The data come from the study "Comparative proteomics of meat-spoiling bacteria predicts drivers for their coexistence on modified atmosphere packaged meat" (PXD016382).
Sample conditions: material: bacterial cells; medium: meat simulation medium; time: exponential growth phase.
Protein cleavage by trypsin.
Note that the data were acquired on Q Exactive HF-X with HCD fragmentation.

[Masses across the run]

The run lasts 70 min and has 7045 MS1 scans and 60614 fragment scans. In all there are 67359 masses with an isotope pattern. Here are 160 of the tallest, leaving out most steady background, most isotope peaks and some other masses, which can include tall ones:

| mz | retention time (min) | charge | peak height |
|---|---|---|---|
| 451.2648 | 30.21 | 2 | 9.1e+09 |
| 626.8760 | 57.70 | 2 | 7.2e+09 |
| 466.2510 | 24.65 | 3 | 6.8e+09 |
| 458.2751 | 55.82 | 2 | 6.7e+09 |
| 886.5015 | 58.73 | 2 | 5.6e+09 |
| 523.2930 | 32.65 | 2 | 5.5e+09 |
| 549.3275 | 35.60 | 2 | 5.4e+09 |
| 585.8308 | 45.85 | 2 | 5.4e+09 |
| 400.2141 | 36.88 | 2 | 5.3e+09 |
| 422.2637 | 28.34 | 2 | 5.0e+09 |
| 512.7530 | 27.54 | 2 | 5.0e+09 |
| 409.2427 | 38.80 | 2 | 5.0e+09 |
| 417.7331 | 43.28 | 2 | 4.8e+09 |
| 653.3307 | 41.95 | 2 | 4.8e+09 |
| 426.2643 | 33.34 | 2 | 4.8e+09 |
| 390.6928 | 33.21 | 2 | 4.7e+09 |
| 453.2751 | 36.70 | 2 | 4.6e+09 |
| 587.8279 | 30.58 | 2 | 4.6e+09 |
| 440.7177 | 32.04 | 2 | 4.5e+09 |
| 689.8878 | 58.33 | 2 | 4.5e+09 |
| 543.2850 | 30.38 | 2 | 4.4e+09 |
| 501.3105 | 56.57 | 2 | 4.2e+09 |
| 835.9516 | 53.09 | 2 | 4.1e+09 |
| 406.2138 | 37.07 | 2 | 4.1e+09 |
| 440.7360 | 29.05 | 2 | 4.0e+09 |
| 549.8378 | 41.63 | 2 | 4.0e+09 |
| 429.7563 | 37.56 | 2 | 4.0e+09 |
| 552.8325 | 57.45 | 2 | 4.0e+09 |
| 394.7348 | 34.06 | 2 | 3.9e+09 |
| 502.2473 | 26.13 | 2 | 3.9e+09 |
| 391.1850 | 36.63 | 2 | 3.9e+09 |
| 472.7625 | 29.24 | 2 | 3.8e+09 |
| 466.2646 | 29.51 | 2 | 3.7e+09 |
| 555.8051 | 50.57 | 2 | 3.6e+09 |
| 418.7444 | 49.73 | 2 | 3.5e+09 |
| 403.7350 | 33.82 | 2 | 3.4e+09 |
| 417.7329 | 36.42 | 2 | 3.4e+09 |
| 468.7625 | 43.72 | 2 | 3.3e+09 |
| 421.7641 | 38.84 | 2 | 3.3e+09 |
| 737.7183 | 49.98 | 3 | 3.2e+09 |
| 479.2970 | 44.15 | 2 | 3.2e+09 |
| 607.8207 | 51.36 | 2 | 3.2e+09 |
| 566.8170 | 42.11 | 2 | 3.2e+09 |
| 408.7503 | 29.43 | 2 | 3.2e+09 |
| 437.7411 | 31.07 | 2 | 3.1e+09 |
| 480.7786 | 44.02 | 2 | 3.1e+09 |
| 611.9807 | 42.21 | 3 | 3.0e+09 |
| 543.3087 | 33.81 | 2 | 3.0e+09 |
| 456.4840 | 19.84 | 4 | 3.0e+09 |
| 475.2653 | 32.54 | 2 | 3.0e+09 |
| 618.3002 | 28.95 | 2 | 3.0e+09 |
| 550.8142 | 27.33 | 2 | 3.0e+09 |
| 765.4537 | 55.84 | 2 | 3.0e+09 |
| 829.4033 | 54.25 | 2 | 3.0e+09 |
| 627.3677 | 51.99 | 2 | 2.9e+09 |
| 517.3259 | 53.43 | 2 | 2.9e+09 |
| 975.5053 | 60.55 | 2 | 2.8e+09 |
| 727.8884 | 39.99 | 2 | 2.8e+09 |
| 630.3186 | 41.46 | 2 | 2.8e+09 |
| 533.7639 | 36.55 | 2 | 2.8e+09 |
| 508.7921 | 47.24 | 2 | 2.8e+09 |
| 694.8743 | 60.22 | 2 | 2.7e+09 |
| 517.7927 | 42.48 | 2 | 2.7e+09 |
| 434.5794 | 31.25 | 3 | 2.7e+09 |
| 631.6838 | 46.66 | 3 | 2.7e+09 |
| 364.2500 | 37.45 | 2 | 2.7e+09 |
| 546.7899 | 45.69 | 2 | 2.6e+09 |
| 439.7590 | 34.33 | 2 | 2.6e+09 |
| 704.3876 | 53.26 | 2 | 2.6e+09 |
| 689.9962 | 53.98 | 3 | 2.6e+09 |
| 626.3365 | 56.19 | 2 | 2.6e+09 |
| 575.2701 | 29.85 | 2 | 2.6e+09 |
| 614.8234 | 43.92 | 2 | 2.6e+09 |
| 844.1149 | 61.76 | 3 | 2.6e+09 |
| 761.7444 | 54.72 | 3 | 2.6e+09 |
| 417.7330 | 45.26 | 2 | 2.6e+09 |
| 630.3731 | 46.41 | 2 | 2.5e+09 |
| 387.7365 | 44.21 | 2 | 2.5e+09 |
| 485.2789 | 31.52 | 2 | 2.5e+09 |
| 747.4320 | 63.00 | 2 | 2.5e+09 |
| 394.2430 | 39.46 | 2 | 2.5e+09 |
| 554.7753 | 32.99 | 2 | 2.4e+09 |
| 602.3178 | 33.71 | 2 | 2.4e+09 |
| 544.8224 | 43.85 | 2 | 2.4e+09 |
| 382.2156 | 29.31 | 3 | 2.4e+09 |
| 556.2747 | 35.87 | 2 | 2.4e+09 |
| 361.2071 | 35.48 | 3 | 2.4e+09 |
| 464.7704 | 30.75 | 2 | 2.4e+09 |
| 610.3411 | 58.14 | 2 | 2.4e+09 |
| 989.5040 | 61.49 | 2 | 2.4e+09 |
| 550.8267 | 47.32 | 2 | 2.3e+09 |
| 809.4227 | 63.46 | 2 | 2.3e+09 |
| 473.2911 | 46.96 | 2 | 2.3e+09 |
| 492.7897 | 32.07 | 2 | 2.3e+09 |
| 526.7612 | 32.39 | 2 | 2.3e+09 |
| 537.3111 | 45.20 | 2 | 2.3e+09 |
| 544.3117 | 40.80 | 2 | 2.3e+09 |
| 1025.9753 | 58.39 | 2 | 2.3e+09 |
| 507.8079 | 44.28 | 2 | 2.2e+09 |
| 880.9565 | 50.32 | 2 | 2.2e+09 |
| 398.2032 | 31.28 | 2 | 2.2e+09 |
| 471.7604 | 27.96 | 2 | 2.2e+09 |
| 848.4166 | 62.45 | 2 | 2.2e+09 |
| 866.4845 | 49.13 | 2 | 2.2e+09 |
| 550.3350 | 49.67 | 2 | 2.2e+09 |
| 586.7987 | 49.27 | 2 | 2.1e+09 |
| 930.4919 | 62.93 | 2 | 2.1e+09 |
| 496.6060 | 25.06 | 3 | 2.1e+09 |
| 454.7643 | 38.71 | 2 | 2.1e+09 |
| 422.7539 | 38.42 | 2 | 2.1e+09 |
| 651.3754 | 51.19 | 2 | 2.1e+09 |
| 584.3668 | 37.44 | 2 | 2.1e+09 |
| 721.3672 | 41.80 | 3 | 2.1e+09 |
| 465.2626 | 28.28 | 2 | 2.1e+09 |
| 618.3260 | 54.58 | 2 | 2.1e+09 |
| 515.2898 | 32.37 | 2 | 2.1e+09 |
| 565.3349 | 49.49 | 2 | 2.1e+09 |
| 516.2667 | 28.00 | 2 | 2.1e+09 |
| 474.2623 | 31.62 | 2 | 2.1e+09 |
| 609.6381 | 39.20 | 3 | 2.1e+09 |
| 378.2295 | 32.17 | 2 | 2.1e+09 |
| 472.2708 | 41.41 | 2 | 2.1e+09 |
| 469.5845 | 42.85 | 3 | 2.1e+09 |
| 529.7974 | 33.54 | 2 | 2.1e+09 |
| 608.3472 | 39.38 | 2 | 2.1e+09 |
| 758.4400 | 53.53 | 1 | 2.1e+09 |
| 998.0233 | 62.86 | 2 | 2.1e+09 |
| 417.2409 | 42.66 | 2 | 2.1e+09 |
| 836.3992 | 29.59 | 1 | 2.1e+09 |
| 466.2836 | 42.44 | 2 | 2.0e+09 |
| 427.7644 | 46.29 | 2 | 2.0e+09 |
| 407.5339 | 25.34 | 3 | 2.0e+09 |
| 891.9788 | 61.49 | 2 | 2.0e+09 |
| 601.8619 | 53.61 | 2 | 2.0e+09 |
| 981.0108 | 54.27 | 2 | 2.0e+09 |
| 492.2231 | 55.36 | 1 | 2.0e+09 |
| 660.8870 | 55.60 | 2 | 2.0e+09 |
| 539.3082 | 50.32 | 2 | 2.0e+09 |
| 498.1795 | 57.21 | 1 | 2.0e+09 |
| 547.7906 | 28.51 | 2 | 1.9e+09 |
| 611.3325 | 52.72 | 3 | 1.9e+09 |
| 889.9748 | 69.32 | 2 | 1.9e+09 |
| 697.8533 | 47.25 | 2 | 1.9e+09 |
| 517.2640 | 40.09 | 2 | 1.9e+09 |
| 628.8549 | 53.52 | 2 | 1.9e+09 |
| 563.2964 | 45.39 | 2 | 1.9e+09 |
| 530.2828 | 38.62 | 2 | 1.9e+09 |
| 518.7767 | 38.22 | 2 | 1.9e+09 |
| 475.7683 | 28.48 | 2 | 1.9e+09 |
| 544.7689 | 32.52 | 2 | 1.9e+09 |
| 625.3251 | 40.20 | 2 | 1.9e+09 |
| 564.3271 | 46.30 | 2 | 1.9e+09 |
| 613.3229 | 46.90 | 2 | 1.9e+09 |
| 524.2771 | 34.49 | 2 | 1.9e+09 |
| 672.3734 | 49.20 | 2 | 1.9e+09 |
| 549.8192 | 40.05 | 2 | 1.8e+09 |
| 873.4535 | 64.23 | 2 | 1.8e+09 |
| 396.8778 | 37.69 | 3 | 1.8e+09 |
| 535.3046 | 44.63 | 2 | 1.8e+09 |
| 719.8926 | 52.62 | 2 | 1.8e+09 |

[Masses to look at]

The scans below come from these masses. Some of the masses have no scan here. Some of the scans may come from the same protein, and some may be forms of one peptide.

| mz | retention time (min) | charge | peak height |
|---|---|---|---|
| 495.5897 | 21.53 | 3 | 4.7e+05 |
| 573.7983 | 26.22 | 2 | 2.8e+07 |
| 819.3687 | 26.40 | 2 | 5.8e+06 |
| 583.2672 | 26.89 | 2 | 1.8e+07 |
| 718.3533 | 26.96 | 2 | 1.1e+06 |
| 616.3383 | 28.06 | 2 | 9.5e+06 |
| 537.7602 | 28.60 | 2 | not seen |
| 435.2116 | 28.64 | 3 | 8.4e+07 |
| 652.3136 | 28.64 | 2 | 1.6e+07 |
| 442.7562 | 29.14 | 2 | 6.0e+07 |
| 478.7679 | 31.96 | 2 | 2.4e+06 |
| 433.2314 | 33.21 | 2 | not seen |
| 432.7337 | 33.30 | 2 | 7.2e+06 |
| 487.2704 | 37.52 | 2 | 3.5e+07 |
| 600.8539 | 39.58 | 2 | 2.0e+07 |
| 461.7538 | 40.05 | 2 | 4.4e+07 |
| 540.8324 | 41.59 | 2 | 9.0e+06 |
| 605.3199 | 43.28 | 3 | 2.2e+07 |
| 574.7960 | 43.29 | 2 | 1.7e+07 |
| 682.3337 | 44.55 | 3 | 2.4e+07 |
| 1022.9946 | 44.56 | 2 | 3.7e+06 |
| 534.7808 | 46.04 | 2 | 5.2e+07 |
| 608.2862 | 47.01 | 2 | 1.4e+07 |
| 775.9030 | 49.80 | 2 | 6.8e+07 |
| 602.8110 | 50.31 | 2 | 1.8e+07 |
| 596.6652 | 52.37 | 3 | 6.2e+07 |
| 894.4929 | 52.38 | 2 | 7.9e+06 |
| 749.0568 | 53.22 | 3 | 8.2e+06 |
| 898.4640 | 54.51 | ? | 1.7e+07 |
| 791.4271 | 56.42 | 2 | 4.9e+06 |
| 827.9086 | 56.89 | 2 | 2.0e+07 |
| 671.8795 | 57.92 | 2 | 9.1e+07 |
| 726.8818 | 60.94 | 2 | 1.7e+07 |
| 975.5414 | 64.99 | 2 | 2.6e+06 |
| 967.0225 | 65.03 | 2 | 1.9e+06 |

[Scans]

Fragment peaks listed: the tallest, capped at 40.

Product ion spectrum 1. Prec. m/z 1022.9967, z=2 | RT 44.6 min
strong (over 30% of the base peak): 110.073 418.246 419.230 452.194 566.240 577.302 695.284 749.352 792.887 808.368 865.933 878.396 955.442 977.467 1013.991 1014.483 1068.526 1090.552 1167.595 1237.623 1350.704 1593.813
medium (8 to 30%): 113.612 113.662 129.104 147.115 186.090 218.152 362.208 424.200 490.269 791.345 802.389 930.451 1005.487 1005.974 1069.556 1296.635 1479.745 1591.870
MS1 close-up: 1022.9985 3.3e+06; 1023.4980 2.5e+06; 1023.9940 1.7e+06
Potential peptides:
  NAEHNELFLVEGDSAGGSAK (0.99)
Source protein: DNA topoisomerase 4 subunit B (parE, A0A9Q3XSV7)
Peak annotations: 147.12 y1 | 218.15 y2 | 362.21 y4 | 419.23 y5 | 490.27 y6 | 577.30 y7 | 749.35 y9 | 878.40 y10 | 977.47 y11 | 1090.55 y12 | 1237.62 y13 | 1350.70 y14 | 1479.75 y15 | 865.93 y17²⁺ | 930.45 y18²⁺ | 186.09 b2 | 452.19 b4 | 566.24 b5 | 695.28 b6 | 808.37 b7 | 955.44 b8 | 1068.53 b9 | 1167.60 b10 | 1296.64 b11 | 129.10 y1-H2O | 791.35 b7-NH3 | 424.20 a4 | 1013.99 precursor-H2O²⁺ | 1014.48 precursor-NH3²⁺ | 110.07 imm H

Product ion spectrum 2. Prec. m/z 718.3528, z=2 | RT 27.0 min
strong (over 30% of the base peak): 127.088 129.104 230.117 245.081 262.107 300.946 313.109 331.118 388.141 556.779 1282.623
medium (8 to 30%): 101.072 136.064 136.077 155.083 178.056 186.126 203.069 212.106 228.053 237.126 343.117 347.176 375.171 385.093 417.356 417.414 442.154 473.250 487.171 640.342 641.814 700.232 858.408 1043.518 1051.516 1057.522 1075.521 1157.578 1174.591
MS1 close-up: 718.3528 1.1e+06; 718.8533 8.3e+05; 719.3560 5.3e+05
Potential peptides: unassigned

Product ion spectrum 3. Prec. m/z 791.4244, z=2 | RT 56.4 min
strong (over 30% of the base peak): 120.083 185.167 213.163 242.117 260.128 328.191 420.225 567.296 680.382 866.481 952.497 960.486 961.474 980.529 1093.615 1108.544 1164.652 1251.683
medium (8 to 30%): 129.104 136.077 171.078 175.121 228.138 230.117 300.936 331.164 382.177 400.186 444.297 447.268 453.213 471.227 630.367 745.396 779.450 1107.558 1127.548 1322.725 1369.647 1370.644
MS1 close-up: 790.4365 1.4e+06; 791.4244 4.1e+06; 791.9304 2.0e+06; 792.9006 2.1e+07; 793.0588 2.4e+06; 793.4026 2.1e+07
Potential peptides:
  TSAASALNSVLFSASR (0.99)
Source protein: Histidine transport protein (Permease) (C122C_1864, A0ABP2AZJ1)
Peak annotations: 175.12 y1 | 420.23 y4 | 567.30 y5 | 680.38 y6 | 779.45 y7 | 866.48 y8 | 980.53 y9 | 1093.62 y10 | 1164.65 y11 | 1251.68 y12 | 1322.73 y13 | 260.13 b3 | 331.16 b4 | 171.08 b2-H2O | 242.12 b3-H2O | 400.19 b5-H2O | 471.23 b6-H2O | 185.17 int. VL-CO | 213.16 int. VL | 228.14 int. LN | 230.12 int. SAA | 447.27 int. SVLF | 120.08 imm F

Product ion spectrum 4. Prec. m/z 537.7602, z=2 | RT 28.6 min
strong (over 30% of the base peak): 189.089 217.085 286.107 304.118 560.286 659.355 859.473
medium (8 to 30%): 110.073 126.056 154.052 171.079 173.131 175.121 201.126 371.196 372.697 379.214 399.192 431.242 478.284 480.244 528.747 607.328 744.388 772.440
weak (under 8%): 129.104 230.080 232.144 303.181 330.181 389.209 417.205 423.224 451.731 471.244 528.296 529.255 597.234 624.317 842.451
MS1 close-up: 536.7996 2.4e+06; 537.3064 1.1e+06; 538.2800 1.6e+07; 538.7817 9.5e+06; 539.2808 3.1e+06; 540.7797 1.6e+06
Potential peptides:
  DGGTHEVGFR (0.99)
Source protein: DNA topoisomerase 4 subunit B (parE, A0A9Q3XSV7)
Peak annotations: 175.12 y1 | 379.21 y3 | 478.28 y4 | 607.33 y5 | 744.39 y6 | 372.70 y6²⁺ | 423.22 y7²⁺ | 451.73 y8²⁺ | 480.24 y9²⁺ | 230.08 b3 | 597.23 b6 | 471.24 y9-H2O²⁺ | 110.07 imm H

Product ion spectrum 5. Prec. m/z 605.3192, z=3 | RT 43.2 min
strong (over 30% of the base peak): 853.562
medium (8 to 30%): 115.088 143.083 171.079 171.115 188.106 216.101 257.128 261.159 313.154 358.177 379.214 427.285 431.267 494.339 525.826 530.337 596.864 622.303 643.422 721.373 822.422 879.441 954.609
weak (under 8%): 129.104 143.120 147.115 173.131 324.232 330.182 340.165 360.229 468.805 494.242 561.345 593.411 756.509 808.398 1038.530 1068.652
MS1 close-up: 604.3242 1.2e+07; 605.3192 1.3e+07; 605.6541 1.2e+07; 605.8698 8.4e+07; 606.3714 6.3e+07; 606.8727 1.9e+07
Potential peptides:
  VTIHENNAITVQDFGR (0.90)
Source protein: DNA topoisomerase 4 subunit B (parE, A0A9Q3XSV7)
Peak annotations: 379.21 y3 | 494.24 y4 | 622.30 y5 | 721.37 y6 | 822.42 y7 | 808.40 b7 | 879.44 b8 | 173.13 a2
Looks chimeric with: AANTPIIVAVNK (2+, m/z 605.87): 143.08 b2 | 147.12 y1 | 257.13 b3 | 261.16 y2 | 358.18 b4 | 360.23 y3 | 431.27 y4 | 530.34 y5 | 643.42 y6 | 756.51 y7 | 853.56 y8 | 954.61 y9 | 1068.65 y10

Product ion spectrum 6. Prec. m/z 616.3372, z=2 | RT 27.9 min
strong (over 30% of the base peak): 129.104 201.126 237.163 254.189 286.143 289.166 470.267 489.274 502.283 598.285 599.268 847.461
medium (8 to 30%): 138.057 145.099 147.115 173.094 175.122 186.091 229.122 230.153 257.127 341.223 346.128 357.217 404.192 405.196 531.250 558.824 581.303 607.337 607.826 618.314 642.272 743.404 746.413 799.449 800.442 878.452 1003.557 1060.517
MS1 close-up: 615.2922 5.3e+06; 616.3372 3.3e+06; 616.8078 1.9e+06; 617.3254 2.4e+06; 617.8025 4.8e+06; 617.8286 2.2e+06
Potential peptides:
  DLGVTKEPSGTK (0.99)
Source protein: DNA topoisomerase 4 subunit B (parE, A0A9Q3XSV7)
Peak annotations: 147.12 y1 | 489.27 y5 | 618.31 y6 | 746.41 y7 | 847.46 y8 | 1003.56 y10 | 502.28 y10²⁺ | 558.82 y11²⁺ | 229.12 b2 | 286.14 b3 | 743.40 b7 | 129.10 y1-H2O | 230.15 y2-H2O | 201.13 a2 | 607.34 precursor-H2O²⁺ | 607.83 precursor-NH3²⁺

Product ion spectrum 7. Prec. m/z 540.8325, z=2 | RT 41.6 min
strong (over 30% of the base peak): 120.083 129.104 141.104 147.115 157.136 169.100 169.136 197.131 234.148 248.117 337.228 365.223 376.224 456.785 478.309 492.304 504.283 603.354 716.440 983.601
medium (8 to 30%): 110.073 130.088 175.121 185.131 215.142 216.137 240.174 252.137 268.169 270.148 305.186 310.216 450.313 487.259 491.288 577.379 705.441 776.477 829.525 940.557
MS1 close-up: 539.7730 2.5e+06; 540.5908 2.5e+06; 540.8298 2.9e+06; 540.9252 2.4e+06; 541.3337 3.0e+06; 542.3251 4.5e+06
Potential peptides: none found

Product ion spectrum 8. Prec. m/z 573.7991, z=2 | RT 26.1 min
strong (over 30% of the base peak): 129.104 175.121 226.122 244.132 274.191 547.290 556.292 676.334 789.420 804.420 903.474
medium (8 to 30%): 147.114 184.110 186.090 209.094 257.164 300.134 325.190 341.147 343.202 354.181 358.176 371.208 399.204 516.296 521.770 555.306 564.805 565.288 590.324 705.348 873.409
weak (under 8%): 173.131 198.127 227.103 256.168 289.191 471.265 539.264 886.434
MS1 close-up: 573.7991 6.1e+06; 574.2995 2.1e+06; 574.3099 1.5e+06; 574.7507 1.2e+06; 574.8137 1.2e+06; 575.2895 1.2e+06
Potential peptides:
  DKNLEGTDVR (0.99)
Source protein: DNA topoisomerase 4 subunit B (parE, A0A9Q3XSV7)
Peak annotations: 175.12 y1 | 274.19 y2 | 547.29 y5 | 676.33 y6 | 789.42 y7 | 244.13 b2 | 358.18 b3 | 471.27 b4 | 873.41 b8 | 257.16 y2-NH3 | 371.21 y3-H2O | 886.43 y8-NH3 | 226.12 b2-H2O | 227.10 b2-NH3 | 341.15 b3-NH3 | 565.29 precursor-NH3²⁺

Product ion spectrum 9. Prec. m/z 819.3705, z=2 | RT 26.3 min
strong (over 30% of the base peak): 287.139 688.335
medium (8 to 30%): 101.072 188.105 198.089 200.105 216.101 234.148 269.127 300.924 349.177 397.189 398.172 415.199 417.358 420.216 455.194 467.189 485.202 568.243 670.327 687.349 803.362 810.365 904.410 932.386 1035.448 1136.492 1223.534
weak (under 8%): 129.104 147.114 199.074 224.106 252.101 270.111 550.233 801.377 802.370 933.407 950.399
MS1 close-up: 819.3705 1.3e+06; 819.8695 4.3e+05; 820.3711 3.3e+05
Potential peptides:
  QSAQSTMTDPGNAN(+0.98)SK (0.98)
Source protein: Cell division protein SepF (sepF, A0A9Q3XUT9)
Peak annotations: 147.11 y1 | 234.15 y2 | 349.18 y3 | 420.22 y4 | 688.34 y7 | 803.36 y8 | 904.41 y9 | 1035.45 y10 | 1136.49 y11 | 1223.53 y12 | 216.10 b2 | 287.14 b3 | 415.20 b4 | 950.40 b9 | 129.10 y1-H2O | 670.33 y7-H2O | 198.09 b2-H2O | 199.07 b2-NH3 | 269.13 b3-H2O | 270.11 b3-NH3 | 397.19 b4-H2O | 398.17 b4-NH3 | 485.20 b5-NH3 | 932.39 b9-H2O | 101.07 a1 | 188.11 a2 | 810.37 precursor-H2O²⁺ | 200.11 int. AQ | 455.19 int. PGNAN(+0.98)

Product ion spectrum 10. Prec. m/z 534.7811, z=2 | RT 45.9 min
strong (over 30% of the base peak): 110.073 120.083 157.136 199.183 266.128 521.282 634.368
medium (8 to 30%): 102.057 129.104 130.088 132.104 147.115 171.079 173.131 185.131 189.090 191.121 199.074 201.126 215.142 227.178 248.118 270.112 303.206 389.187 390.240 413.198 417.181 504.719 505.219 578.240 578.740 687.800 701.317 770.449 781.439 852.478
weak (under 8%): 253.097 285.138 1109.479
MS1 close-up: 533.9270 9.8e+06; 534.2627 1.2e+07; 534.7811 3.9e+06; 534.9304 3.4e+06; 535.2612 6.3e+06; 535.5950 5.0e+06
Potential peptides:
  ESAFLMSGVK (0.99)
Source protein: DNA topoisomerase 4 subunit B (parE, A0A9Q3XSV7)
Peak annotations: 147.12 y1 | 303.21 y3 | 390.24 y4 | 521.28 y5 | 634.37 y6 | 781.44 y7 | 852.48 y8 | 129.10 y1-H2O | 130.09 y1-NH3 | 199.07 b2-H2O | 270.11 b3-H2O | 417.18 b4-H2O | 102.06 a1 | 189.09 a2 | 120.08 imm F

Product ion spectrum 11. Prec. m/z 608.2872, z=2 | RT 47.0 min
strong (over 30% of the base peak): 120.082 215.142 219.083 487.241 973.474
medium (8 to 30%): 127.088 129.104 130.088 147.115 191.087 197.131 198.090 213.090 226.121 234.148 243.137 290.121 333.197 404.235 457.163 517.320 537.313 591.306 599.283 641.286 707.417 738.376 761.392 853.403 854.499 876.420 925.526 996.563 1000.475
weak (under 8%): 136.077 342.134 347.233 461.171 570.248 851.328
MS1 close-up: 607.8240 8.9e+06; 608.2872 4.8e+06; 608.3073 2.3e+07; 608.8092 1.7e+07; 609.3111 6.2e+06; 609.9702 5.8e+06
Potential peptides:
  QSFDFDEISK (0.99)
Source protein: UPF0346 protein C122C_1192 (C122C_1192, A0A9Q3SYQ8)
Peak annotations: 147.12 y1 | 234.15 y2 | 347.23 y3 | 591.31 y5 | 738.38 y6 | 853.40 y7 | 1000.48 y8 | 129.10 y1-H2O | 130.09 y1-NH3 | 198.09 b2-H2O | 461.17 b4-NH3 | 851.33 b7-H2O | 599.28 precursor-H2O²⁺ | 120.08 imm F
Looks chimeric with: EIPDEDIAWK (2+, m/z 608.31): 243.14 b2 | 333.20 y2 | 404.24 y3 | 517.32 y4 | 761.39 y6 | 876.42 y7 | 973.47 y8

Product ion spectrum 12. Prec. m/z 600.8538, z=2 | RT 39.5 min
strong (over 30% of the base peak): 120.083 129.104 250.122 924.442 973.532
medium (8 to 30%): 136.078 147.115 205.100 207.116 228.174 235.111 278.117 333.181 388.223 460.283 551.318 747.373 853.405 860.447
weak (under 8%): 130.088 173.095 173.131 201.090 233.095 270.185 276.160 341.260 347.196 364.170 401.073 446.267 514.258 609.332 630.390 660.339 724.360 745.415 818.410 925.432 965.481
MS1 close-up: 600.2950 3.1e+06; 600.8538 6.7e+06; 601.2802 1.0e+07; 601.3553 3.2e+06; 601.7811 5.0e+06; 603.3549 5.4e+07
Potential peptides:
  VKIDDAVLAEK (0.99)
Source protein: DNA topoisomerase 4 subunit B (parE, A0A9Q3XSV7)
Peak annotations: 147.12 y1 | 276.16 y2 | 347.20 y3 | 460.28 y4 | 630.39 y6 | 745.42 y7 | 860.45 y8 | 973.53 y9 | 551.32 y10²⁺ | 228.17 b2 | 341.26 b3 | 129.10 y1-H2O | 130.09 y1-NH3
Looks chimeric with: FSFASSANPSGK (2+, m/z 600.30): 235.11 b2 | 388.22 y4 | 660.34 y7 | 747.37 y8 | 818.41 y9 | 965.48 y10

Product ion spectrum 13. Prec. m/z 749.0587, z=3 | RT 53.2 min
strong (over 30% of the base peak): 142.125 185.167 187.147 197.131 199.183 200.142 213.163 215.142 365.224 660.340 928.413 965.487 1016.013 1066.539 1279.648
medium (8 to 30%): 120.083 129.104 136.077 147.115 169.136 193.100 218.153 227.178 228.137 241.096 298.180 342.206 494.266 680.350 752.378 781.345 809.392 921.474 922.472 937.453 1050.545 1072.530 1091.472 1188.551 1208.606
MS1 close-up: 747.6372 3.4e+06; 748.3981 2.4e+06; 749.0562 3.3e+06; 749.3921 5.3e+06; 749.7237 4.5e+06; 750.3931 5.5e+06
Potential peptides:
  ITTSGQQHLASALQEWEFAK (0.99)
Source protein: PadR family transcriptional regulator (C122C_0668, A0A9Q3XSP7)
Peak annotations: 147.12 y1 | 218.15 y2 | 365.22 y3 | 494.27 y4 | 680.35 y5 | 809.39 y6 | 937.45 y7 | 1050.55 y8 | 1208.61 y10 | 1279.65 y11 | 965.49 y17²⁺ | 1016.01 y18²⁺ | 1066.54 y19²⁺ | 215.14 b2 | 129.10 y1-H2O | 200.14 y2-H2O | 197.13 b2-H2O | 298.18 b3-H2O | 187.15 a2 | 120.08 imm F

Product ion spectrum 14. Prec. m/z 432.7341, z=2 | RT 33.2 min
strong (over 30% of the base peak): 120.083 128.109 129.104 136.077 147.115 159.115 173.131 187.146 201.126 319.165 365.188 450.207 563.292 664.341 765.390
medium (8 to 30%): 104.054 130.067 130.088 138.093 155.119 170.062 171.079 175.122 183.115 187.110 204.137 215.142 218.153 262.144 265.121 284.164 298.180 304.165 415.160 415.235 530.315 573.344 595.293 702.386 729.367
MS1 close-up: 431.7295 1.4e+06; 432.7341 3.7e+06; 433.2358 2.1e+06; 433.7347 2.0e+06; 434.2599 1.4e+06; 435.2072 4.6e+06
Potential peptides:
  VTTLMGDK (0.99)
Source protein: DNA topoisomerase 4 subunit B (parE, A0A9Q3XSV7)
Peak annotations: 147.12 y1 | 262.14 y2 | 319.17 y3 | 450.21 y4 | 563.29 y5 | 664.34 y6 | 765.39 y7 | 201.13 b2 | 129.10 y1-H2O | 130.09 y1-NH3 | 183.12 b2-H2O | 284.16 b3-H2O | 173.13 a2 | 187.15 int. TL-CO | 215.14 int. TL | 104.05 imm M

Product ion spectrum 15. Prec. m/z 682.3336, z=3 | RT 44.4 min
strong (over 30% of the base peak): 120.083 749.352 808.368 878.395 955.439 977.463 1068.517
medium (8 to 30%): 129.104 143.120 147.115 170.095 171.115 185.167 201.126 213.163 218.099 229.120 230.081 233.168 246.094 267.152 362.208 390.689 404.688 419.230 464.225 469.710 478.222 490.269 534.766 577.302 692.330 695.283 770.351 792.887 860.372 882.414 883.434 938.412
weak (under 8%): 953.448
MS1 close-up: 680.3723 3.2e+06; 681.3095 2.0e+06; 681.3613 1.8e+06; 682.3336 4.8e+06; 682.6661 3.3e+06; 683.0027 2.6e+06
The same neutral mass as scan 1, at another charge and at about the same time. Recurring here: that scan's y1, y4, y5, y6, y7, y9, y10 and y11.
Potential peptides:
  NAEHNELFLVEGDSAGGSAK (0.99)
Source protein: DNA topoisomerase 4 subunit B (parE, A0A9Q3XSV7)
Peak annotations: 147.12 y1 | 362.21 y4 | 419.23 y5 | 490.27 y6 | 577.30 y7 | 692.33 y8 | 749.35 y9 | 878.40 y10 | 977.46 y11 | 695.28 b6 | 808.37 b7 | 404.69 b7²⁺ | 955.44 b8 | 478.22 b8²⁺ | 1068.52 b9 | 534.77 b9²⁺ | 129.10 y1-H2O | 201.13 y2-NH3 | 938.41 b8-NH3 | 469.71 b8-NH3²⁺ | 185.17 int. LV-CO | 213.16 int. LV | 229.12 int. VE | 120.08 imm F

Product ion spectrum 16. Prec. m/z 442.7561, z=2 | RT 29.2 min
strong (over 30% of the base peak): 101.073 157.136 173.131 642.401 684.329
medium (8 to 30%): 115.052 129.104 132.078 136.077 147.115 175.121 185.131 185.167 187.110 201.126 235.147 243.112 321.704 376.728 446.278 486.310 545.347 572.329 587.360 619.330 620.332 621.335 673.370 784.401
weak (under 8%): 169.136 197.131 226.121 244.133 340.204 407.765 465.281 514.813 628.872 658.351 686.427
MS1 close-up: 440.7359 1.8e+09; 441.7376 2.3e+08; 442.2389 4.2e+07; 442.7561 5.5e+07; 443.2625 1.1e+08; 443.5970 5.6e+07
Potential peptides:
  GGQPVGTLR (0.99)
Source protein: DNA topoisomerase 4 subunit B (parE, A0A9Q3XSV7)
Peak annotations: 175.12 y1 | 446.28 y4 | 545.35 y5 | 642.40 y6 | 321.70 y6²⁺ | 115.05 b2 | 243.11 b3 | 376.73 y7-H2O²⁺ | 101.07 imm Q

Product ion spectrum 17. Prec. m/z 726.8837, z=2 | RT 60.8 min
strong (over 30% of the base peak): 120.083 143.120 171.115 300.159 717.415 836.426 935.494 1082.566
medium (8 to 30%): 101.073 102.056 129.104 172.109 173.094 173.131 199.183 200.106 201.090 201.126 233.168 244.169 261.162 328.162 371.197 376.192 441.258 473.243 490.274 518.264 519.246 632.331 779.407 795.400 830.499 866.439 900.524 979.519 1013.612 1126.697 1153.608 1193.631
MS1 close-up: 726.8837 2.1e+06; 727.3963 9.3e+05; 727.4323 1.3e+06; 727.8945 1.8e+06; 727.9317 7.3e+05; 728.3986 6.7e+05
Potential peptides:
  GLEAFVGFLNEEK (0.99)
Source protein: DNA topoisomerase 4 subunit B (parE, A0A9Q3XSV7)
Peak annotations: 519.25 y4 | 632.33 y5 | 779.41 y6 | 836.43 y7 | 935.49 y8 | 1082.57 y9 | 1153.61 y10 | 171.12 b2 | 300.16 b3 | 371.20 b4 | 518.26 b5 | 129.10 y1-H2O | 143.12 a2 | 490.27 a5 | 173.09 int. EA-CO | 201.09 int. EA | 233.17 int. FL-CO | 261.16 int. FL | 102.06 imm E | 120.08 imm F

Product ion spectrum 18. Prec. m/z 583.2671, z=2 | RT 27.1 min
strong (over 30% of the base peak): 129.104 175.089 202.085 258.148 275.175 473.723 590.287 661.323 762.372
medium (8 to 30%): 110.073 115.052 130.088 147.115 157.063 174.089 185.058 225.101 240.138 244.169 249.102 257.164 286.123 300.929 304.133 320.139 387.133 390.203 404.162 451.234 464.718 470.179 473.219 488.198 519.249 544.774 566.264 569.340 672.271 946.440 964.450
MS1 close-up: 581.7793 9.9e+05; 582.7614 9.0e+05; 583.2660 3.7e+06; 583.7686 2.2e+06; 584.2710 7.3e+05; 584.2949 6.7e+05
Potential peptides: unidentified

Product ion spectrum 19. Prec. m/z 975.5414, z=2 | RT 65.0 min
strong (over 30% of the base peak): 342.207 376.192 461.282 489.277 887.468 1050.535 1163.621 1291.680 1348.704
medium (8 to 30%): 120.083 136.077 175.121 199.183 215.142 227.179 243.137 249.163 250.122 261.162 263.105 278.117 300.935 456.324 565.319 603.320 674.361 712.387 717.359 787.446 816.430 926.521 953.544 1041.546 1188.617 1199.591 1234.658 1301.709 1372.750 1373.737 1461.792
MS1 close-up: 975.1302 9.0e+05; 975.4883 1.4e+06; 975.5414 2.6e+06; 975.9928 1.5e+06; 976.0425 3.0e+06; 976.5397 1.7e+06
Potential peptides:
  ILDFLGGAIYAVNGEIER (0.90)
Source protein: Cell division protein SepF (sepF, A0A9Q3XUT9)
Peak annotations: 175.12 y1 | 603.32 y5 | 717.36 y6 | 816.43 y7 | 887.47 y8 | 1050.54 y9 | 1163.62 y10 | 1234.66 y11 | 1291.68 y12 | 1348.70 y13 | 1461.79 y14 | 227.18 b2 | 342.21 b3 | 489.28 b4 | 787.45 b8 | 199.18 a2 | 461.28 a4 | 215.14 int. EI-CO | 243.14 int. EI | 261.16 int. FL | 263.11 int. DF | 376.19 int. LDF | 120.08 imm F | 136.08 imm Y

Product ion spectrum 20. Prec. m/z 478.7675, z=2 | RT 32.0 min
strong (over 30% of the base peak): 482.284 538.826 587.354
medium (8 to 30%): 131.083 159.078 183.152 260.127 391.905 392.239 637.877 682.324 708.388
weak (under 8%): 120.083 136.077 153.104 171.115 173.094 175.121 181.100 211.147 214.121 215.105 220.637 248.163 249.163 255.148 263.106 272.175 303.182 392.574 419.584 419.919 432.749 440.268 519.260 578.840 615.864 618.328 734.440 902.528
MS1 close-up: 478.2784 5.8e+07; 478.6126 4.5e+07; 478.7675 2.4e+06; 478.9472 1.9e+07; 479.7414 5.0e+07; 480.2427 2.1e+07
Potential peptides: not identified

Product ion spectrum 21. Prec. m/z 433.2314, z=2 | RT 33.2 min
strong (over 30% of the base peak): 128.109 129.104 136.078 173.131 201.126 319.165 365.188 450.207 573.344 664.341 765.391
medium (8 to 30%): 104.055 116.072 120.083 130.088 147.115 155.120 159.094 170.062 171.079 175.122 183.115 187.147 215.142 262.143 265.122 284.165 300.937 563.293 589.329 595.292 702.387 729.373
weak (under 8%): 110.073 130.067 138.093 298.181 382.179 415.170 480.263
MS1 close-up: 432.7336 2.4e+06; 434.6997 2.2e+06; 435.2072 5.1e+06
Potential peptides:
  VTTLMGDK picked at isotope +1 (0.90)
Source protein: DNA topoisomerase 4 subunit B (parE, A0A9Q3XSV7)
Peak annotations: 147.12 y1 | 262.14 y2 | 319.17 y3 | 450.21 y4 | 563.29 y5 | 664.34 y6 | 765.39 y7 | 201.13 b2 | 129.10 y1-H2O | 130.09 y1-NH3 | 183.12 b2-H2O | 284.17 b3-H2O | 173.13 a2 | 187.15 int. TL-CO | 215.14 int. TL | 104.06 imm M

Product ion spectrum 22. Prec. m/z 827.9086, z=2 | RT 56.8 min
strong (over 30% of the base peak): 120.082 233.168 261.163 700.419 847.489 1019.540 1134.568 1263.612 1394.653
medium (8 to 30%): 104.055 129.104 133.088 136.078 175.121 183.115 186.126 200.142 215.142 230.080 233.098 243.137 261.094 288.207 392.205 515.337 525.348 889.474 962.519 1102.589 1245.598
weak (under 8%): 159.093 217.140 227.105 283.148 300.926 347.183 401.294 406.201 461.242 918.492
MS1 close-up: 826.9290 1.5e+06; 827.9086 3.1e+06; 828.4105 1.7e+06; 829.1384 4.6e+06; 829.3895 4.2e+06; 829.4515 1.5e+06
Potential peptides:
  FLMEN(+0.98)GDFGQNLIR (0.99)
Source protein: DNA topoisomerase 4 subunit B (parE, A0A9Q3XSV7)
Peak annotations: 175.12 y1 | 288.21 y2 | 401.29 y3 | 515.34 y4 | 700.42 y6 | 847.49 y7 | 962.52 y8 | 1019.54 y9 | 1134.57 y10 | 1263.61 y11 | 1394.65 y12 | 261.16 b2 | 392.21 b3 | 1245.60 y11-H2O | 233.17 a2 | 233.10 int. ME-CO | 261.09 int. ME | 104.06 imm M | 120.08 imm F

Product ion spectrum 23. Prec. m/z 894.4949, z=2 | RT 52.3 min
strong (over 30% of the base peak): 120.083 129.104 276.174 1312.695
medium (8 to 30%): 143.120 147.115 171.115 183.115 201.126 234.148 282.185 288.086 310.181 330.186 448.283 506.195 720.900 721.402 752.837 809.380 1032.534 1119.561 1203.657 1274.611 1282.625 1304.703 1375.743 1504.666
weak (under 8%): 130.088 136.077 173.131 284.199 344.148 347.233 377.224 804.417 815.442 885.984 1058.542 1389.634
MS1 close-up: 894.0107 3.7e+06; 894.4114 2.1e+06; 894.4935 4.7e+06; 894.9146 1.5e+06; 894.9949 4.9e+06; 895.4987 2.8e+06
Potential peptides:
  VTFKPDATIFSATVYK (0.90)
Source protein: DNA topoisomerase 4 subunit B (parE, A0A9Q3XSV7)
Peak annotations: 147.12 y1 | 310.18 y2 | 815.44 y7 | 1312.70 y12 | 720.90 y13²⁺ | 201.13 b2 | 129.10 y1-H2O | 130.09 y1-NH3 | 183.12 b2-H2O | 330.19 b3-H2O | 173.13 a2 | 885.98 precursor-NH3²⁺ | 377.22 int. TFK | 120.08 imm F | 136.08 imm Y | 721.40 y13²⁺ isotope

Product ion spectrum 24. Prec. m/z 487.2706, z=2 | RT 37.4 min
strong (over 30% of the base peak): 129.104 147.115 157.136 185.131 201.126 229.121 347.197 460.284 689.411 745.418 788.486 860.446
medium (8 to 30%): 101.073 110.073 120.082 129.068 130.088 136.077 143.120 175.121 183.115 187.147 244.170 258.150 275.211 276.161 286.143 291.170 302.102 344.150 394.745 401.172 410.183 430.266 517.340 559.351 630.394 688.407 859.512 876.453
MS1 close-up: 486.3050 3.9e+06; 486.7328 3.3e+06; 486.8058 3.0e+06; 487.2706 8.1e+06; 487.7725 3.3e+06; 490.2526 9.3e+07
Relative to scan 12, this peptide measures about 227.17 Da lighter. Recurring here: scan 12's y1, y2, y3, y4, y6, y7 and y8.
Potential peptides:
  IDDAVLAEK (0.99)
Source protein: DNA topoisomerase 4 subunit B (parE, A0A9Q3XSV7)
Peak annotations: 147.12 y1 | 276.16 y2 | 347.20 y3 | 460.28 y4 | 559.35 y5 | 630.39 y6 | 745.42 y7 | 860.45 y8 | 229.12 b2 | 344.15 b3 | 129.10 y1-H2O | 130.09 y1-NH3 | 258.15 y2-H2O | 201.13 a2 | 157.14 int. LA-CO | 185.13 int. LA | 286.14 int. DAV | 302.10 int. DDA | 401.17 int. DDAV

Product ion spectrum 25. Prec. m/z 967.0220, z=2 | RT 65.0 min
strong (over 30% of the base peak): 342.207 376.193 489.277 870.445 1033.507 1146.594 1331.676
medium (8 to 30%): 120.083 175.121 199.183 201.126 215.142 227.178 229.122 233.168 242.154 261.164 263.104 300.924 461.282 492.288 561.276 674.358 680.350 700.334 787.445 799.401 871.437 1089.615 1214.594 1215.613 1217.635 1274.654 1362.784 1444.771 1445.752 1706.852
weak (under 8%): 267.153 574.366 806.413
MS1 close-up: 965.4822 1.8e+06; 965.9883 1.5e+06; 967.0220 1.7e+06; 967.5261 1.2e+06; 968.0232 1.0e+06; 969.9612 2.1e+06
Relative to scan 19, the neutral mass is about 17.04 Da lighter. Shared peaks include scan 19's b2, b3, b4, b8 and y1. Moved by the same mass: scan 19's y6 to 700.33, y7 to 799.40, y8 to 870.45, y9 to 1033.51, y10 to 1146.59.
Potential peptides:
  ILDFLGGAIYAVN(-17.03)GEIER (0.70)
Source protein: Cell division protein SepF (sepF, A0A9Q3XUT9), if the peptide is right
Peak annotations: 175.12 y1 | 700.33 y6 | 799.40 y7 | 870.45 y8 | 1033.51 y9 | 1146.59 y10 | 1217.64 y11 | 1274.65 y12 | 1331.68 y13 | 1444.77 y14 | 1706.85 y16 | 227.18 b2 | 342.21 b3 | 489.28 b4 | 787.45 b8 | 199.18 a2 | 461.28 a4 | 201.13 int. LD-CO | 229.12 int. LD | 233.17 int. FL-CO | 242.15 int. GAI | 261.16 int. FL | 263.10 int. DF | 376.19 int. LDF | 120.08 imm F

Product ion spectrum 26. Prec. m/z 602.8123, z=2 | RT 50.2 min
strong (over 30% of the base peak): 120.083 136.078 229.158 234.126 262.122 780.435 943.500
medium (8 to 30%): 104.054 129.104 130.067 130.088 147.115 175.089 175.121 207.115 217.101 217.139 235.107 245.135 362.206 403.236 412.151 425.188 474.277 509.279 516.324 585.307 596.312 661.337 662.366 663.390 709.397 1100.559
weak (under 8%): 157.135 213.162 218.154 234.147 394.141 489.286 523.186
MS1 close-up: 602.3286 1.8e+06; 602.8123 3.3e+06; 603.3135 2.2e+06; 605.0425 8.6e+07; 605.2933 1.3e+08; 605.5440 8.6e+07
Potential peptides:
  NFYALSFQSK (0.99)
Source protein: Histidine transport protein (Permease) (C122C_1864, A0ABP2AZJ1)
Peak annotations: 147.12 y1 | 234.15 y2 | 362.21 y3 | 509.28 y4 | 596.31 y5 | 709.40 y6 | 780.44 y7 | 943.50 y8 | 262.12 b2 | 425.19 b3 | 129.10 y1-H2O | 130.09 y1-NH3 | 234.13 a2 | 120.08 imm F | 136.08 imm Y

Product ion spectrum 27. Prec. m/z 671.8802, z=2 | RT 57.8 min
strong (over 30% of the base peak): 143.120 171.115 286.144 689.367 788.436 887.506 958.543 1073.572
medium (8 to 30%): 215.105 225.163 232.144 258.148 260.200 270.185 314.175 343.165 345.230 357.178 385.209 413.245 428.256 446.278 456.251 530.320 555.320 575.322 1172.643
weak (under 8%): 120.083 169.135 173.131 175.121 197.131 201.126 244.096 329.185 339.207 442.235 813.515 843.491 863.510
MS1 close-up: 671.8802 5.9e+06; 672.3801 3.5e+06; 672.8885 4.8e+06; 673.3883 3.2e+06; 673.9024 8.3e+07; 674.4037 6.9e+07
Potential peptides:
  GIVDAVVNETLGR (0.99)
Source protein: DNA topoisomerase 4 subunit B (parE, A0A9Q3XSV7)
Peak annotations: 175.12 y1 | 232.14 y2 | 345.23 y3 | 446.28 y4 | 575.32 y5 | 689.37 y6 | 788.44 y7 | 887.51 y8 | 958.54 y9 | 1073.57 y10 | 1172.64 y11 | 171.12 b2 | 270.19 b3 | 385.21 b4 | 456.25 b5 | 555.32 b6 | 143.12 a2 | 428.26 a5 | 215.11 int. VD | 244.10 int. NE | 286.14 int. VDA | 343.17 int. VNE | 442.24 int. VVNE

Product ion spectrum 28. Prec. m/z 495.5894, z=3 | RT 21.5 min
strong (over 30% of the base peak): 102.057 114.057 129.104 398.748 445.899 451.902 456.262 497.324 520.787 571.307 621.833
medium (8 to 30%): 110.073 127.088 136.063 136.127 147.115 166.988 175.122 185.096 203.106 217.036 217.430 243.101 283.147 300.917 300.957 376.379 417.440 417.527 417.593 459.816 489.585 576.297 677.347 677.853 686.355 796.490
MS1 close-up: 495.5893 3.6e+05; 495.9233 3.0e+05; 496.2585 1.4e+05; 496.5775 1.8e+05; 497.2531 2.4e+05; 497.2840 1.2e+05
Potential peptides:
  (+42.01)-AETTEDGNKPPKR (0.99)
Source protein: Histidine transport protein (Permease) (C122C_1864, A0ABP2AZJ1)
Peak annotations: 175.12 y1 | 497.32 y4 | 796.49 y7 | 398.75 y7²⁺ | 456.26 y8²⁺ | 520.79 y9²⁺ | 571.31 y10²⁺ | 621.83 y11²⁺ | 686.36 y12²⁺ | 114.06 b1 | 243.10 b2 | 677.35 y12-H2O²⁺ | 677.85 y12-NH3²⁺ | 489.59 precursor-H2O³⁺ | 185.10 int. TT-H2O | 203.11 int. TT | 102.06 imm E

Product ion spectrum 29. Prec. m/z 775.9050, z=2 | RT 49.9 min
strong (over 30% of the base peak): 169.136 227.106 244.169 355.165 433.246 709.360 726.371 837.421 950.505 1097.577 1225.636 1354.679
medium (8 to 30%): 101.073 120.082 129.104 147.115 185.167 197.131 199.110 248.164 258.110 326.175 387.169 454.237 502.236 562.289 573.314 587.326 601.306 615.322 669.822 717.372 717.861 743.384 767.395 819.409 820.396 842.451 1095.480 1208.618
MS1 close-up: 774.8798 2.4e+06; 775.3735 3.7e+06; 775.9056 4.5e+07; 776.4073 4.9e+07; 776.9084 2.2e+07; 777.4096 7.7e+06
Potential peptides:
  VPEQFLQFEGQTK (0.99)
Source protein: DNA topoisomerase 4 subunit B (parE, A0A9Q3XSV7)
Peak annotations: 147.12 y1 | 248.16 y2 | 433.25 y4 | 562.29 y5 | 709.36 y6 | 837.42 y7 | 950.51 y8 | 1097.58 y9 | 1225.64 y10 | 1354.68 y11 | 726.37 y12²⁺ | 197.13 b2 | 326.18 b3 | 454.24 b4 | 601.31 b5 | 842.45 b7 | 129.10 y1-H2O | 819.41 y7-H2O | 820.40 y7-NH3 | 1208.62 y10-NH3 | 717.37 y12-H2O²⁺ | 717.86 y12-NH3²⁺ | 169.14 a2 | 573.31 a5 | 767.40 precursor-NH3²⁺ | 199.11 int. PE-CO | 227.11 int. PE | 258.11 int. EQ | 355.17 int. PEQ | 502.24 int. PEQF | 615.32 int. PEQFL | 743.38 int. PEQFLQ | 101.07 imm Q | 120.08 imm F

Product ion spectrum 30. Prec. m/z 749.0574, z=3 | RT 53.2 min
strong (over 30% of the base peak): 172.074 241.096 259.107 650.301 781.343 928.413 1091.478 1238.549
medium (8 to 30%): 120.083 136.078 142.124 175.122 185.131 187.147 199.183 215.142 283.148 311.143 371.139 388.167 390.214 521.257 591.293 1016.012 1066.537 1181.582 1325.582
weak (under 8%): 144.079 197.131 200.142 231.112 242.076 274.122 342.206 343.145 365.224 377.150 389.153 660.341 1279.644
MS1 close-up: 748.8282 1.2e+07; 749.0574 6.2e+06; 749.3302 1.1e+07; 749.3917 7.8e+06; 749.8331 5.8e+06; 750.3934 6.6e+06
The same precursor as scan 13 and at about the same time. Shared peaks include scan 13's b2, y3, y11, y18²⁺ and y19²⁺.
Potential peptides:
  ITTSGQQHLASALQEWEFAK (0.60)
Source protein: PadR family transcriptional regulator (C122C_0668, A0A9Q3XSP7), if the peptide is right
Peak annotations: 365.22 y3 | 1279.64 y11 | 1016.01 y18²⁺ | 1066.54 y19²⁺ | 215.14 b2 | 200.14 y2-H2O | 197.13 b2-H2O | 187.15 a2 | 120.08 imm F
Looks chimeric with: NGSFYFMEMNTR (2+, m/z 748.83): 172.07 b2 | 175.12 y1 | 259.11 b3 | 390.21 y3 | 521.26 y4 | 650.30 y5 | 781.34 y6 | 928.41 y7 | 1091.48 y8 | 1238.55 y9 | 1325.58 y10

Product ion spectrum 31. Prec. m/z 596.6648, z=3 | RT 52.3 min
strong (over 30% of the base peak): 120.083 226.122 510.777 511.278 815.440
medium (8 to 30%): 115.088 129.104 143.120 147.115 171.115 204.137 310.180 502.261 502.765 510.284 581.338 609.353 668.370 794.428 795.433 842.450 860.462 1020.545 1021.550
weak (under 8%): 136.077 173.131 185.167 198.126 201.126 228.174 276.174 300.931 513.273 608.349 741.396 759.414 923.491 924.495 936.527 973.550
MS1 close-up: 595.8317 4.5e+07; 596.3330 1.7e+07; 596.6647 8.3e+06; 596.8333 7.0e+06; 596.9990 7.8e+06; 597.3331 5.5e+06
The same neutral mass as scan 23, at another charge and at about the same time. Shared peaks include scan 23's b2, y1, y2 and y7.
Potential peptides:
  VTFKPDATIFSATVYK (0.99)
Source protein: DNA topoisomerase 4 subunit B (parE, A0A9Q3XSV7)
Peak annotations: 147.12 y1 | 310.18 y2 | 581.34 y5 | 668.37 y6 | 815.44 y7 | 794.43 y14²⁺ | 201.13 b2 | 759.41 b7 | 860.46 b8 | 973.55 b9 | 129.10 y1-H2O | 741.40 b7-H2O | 842.45 b8-H2O | 173.13 a2 | 120.08 imm F | 136.08 imm Y

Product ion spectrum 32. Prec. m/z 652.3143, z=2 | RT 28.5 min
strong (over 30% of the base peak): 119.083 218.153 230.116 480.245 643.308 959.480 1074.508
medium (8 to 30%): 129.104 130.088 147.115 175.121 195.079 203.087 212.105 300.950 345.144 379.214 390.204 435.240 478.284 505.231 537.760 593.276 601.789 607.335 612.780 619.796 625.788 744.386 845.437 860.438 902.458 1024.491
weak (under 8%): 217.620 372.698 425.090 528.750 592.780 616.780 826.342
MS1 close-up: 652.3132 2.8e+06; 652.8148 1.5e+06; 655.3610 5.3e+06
Against scan 4, this peptide measures about 229.11 Da heavier. Shared peaks include that scan's y1, y3, y4, y6, y6²⁺ and y9²⁺. Shifted by that mass: that scan's b6 to 826.34 (b8 here).
Potential peptides:
  TQDGGTHEVGFR (0.99)
Source protein: DNA topoisomerase 4 subunit B (parE, A0A9Q3XSV7)
Peak annotations: 175.12 y1 | 379.21 y3 | 478.28 y4 | 744.39 y6 | 372.70 y6²⁺ | 845.44 y7 | 902.46 y8 | 959.48 y9 | 480.25 y9²⁺ | 1074.51 y10 | 537.76 y10²⁺ | 601.79 y11²⁺ | 230.12 b2 | 345.14 b3 | 826.34 b8 | 528.75 y10-H2O²⁺ | 592.78 y11-H2O²⁺ | 593.28 y11-NH3²⁺ | 212.11 b2-H2O | 643.31 precursor-H2O²⁺

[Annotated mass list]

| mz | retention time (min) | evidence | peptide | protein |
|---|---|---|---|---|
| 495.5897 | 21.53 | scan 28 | (+42.01)-AETTEDGNKPPKR | Histidine transport protein (Permease) (A0ABP2AZJ1) |
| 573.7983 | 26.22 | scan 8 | DKNLEGTDVR | parE |
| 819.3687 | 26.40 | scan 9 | QSAQSTMTDPGNAN(+0.98)SK | sepF |
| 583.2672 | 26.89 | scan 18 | unknown | - |
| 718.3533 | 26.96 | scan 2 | unknown | - |
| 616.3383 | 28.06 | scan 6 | DLGVTKEPSGTK | parE |
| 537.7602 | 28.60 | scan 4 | DGGTHEVGFR | parE |
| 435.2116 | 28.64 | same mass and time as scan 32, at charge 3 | TQDGGTHEVGFR | parE |
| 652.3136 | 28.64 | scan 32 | TQDGGTHEVGFR | parE |
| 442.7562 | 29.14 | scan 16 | GGQPVGTLR | parE |
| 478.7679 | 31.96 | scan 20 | unknown | - |
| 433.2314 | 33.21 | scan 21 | VTTLMGDK picked at isotope +1 | parE |
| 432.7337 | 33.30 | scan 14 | VTTLMGDK | parE |
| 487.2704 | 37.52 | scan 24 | IDDAVLAEK | parE |
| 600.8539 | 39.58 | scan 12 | VKIDDAVLAEK | parE |
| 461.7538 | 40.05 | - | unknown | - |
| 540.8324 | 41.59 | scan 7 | unknown | - |
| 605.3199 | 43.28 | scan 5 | VTIHENNAITVQDFGR | parE |
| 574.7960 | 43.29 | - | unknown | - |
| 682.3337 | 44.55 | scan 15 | NAEHNELFLVEGDSAGGSAK | parE |
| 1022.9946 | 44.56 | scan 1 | NAEHNELFLVEGDSAGGSAK | parE |
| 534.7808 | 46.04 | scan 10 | ESAFLMSGVK | parE |
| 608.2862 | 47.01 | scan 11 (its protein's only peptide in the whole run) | QSFDFDEISK | UPF0346 protein C122C_1192 (A0A9Q3SYQ8) (rests on one peptide) |
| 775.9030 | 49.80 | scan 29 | VPEQFLQFEGQTK | parE |
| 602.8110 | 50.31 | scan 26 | NFYALSFQSK | Histidine transport protein (Permease) (A0ABP2AZJ1) |
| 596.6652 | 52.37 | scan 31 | VTFKPDATIFSATVYK | parE |
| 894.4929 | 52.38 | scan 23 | VTFKPDATIFSATVYK | parE |
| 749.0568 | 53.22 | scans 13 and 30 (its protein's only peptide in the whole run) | ITTSGQQHLASALQEWEFAK | PadR family transcriptional regulator (A0A9Q3XSP7) (rests on one peptide) |
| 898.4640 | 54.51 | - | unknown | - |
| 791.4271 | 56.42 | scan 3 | TSAASALNSVLFSASR | Histidine transport protein (Permease) (A0ABP2AZJ1) |
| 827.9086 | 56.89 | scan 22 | FLMEN(+0.98)GDFGQNLIR | parE |
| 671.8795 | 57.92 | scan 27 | GIVDAVVNETLGR | parE |
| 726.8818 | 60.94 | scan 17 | GLEAFVGFLNEEK | parE |
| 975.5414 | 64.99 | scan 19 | ILDFLGGAIYAVNGEIER | sepF |
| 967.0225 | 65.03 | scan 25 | ILDFLGGAIYAVN(-17.03)GEIER (uncertain) | sepF, if the peptide is right |

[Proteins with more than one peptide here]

- Scans 1, 4, 5, 6, 8, 10, 12, 14, 15, 16, 17, 21, 22, 23, 24, 27, 29, 31 and 32: 16 peptides of DNA topoisomerase 4 subunit B (parE, A0A9Q3XSV7). These scans cover residues 62-77, 148-184, 194-203, 224-236, 277-288, 309-318, 329-341, 351-377, 420-439, 602-612 and 614-621 of its 690 residues.
- Scans 3, 26 and 28: 3 peptides of Histidine transport protein (Permease) (C122C_1864, A0ABP2AZJ1). These scans cover residues 2-14 and 297-322 of its 457 residues.
- Scans 9 and 19: 2 peptides of Cell division protein SepF (sepF, A0A9Q3XUT9). These scans cover residues 52-67 and 107-124 of its 153 residues. Scan 25 may belong here too.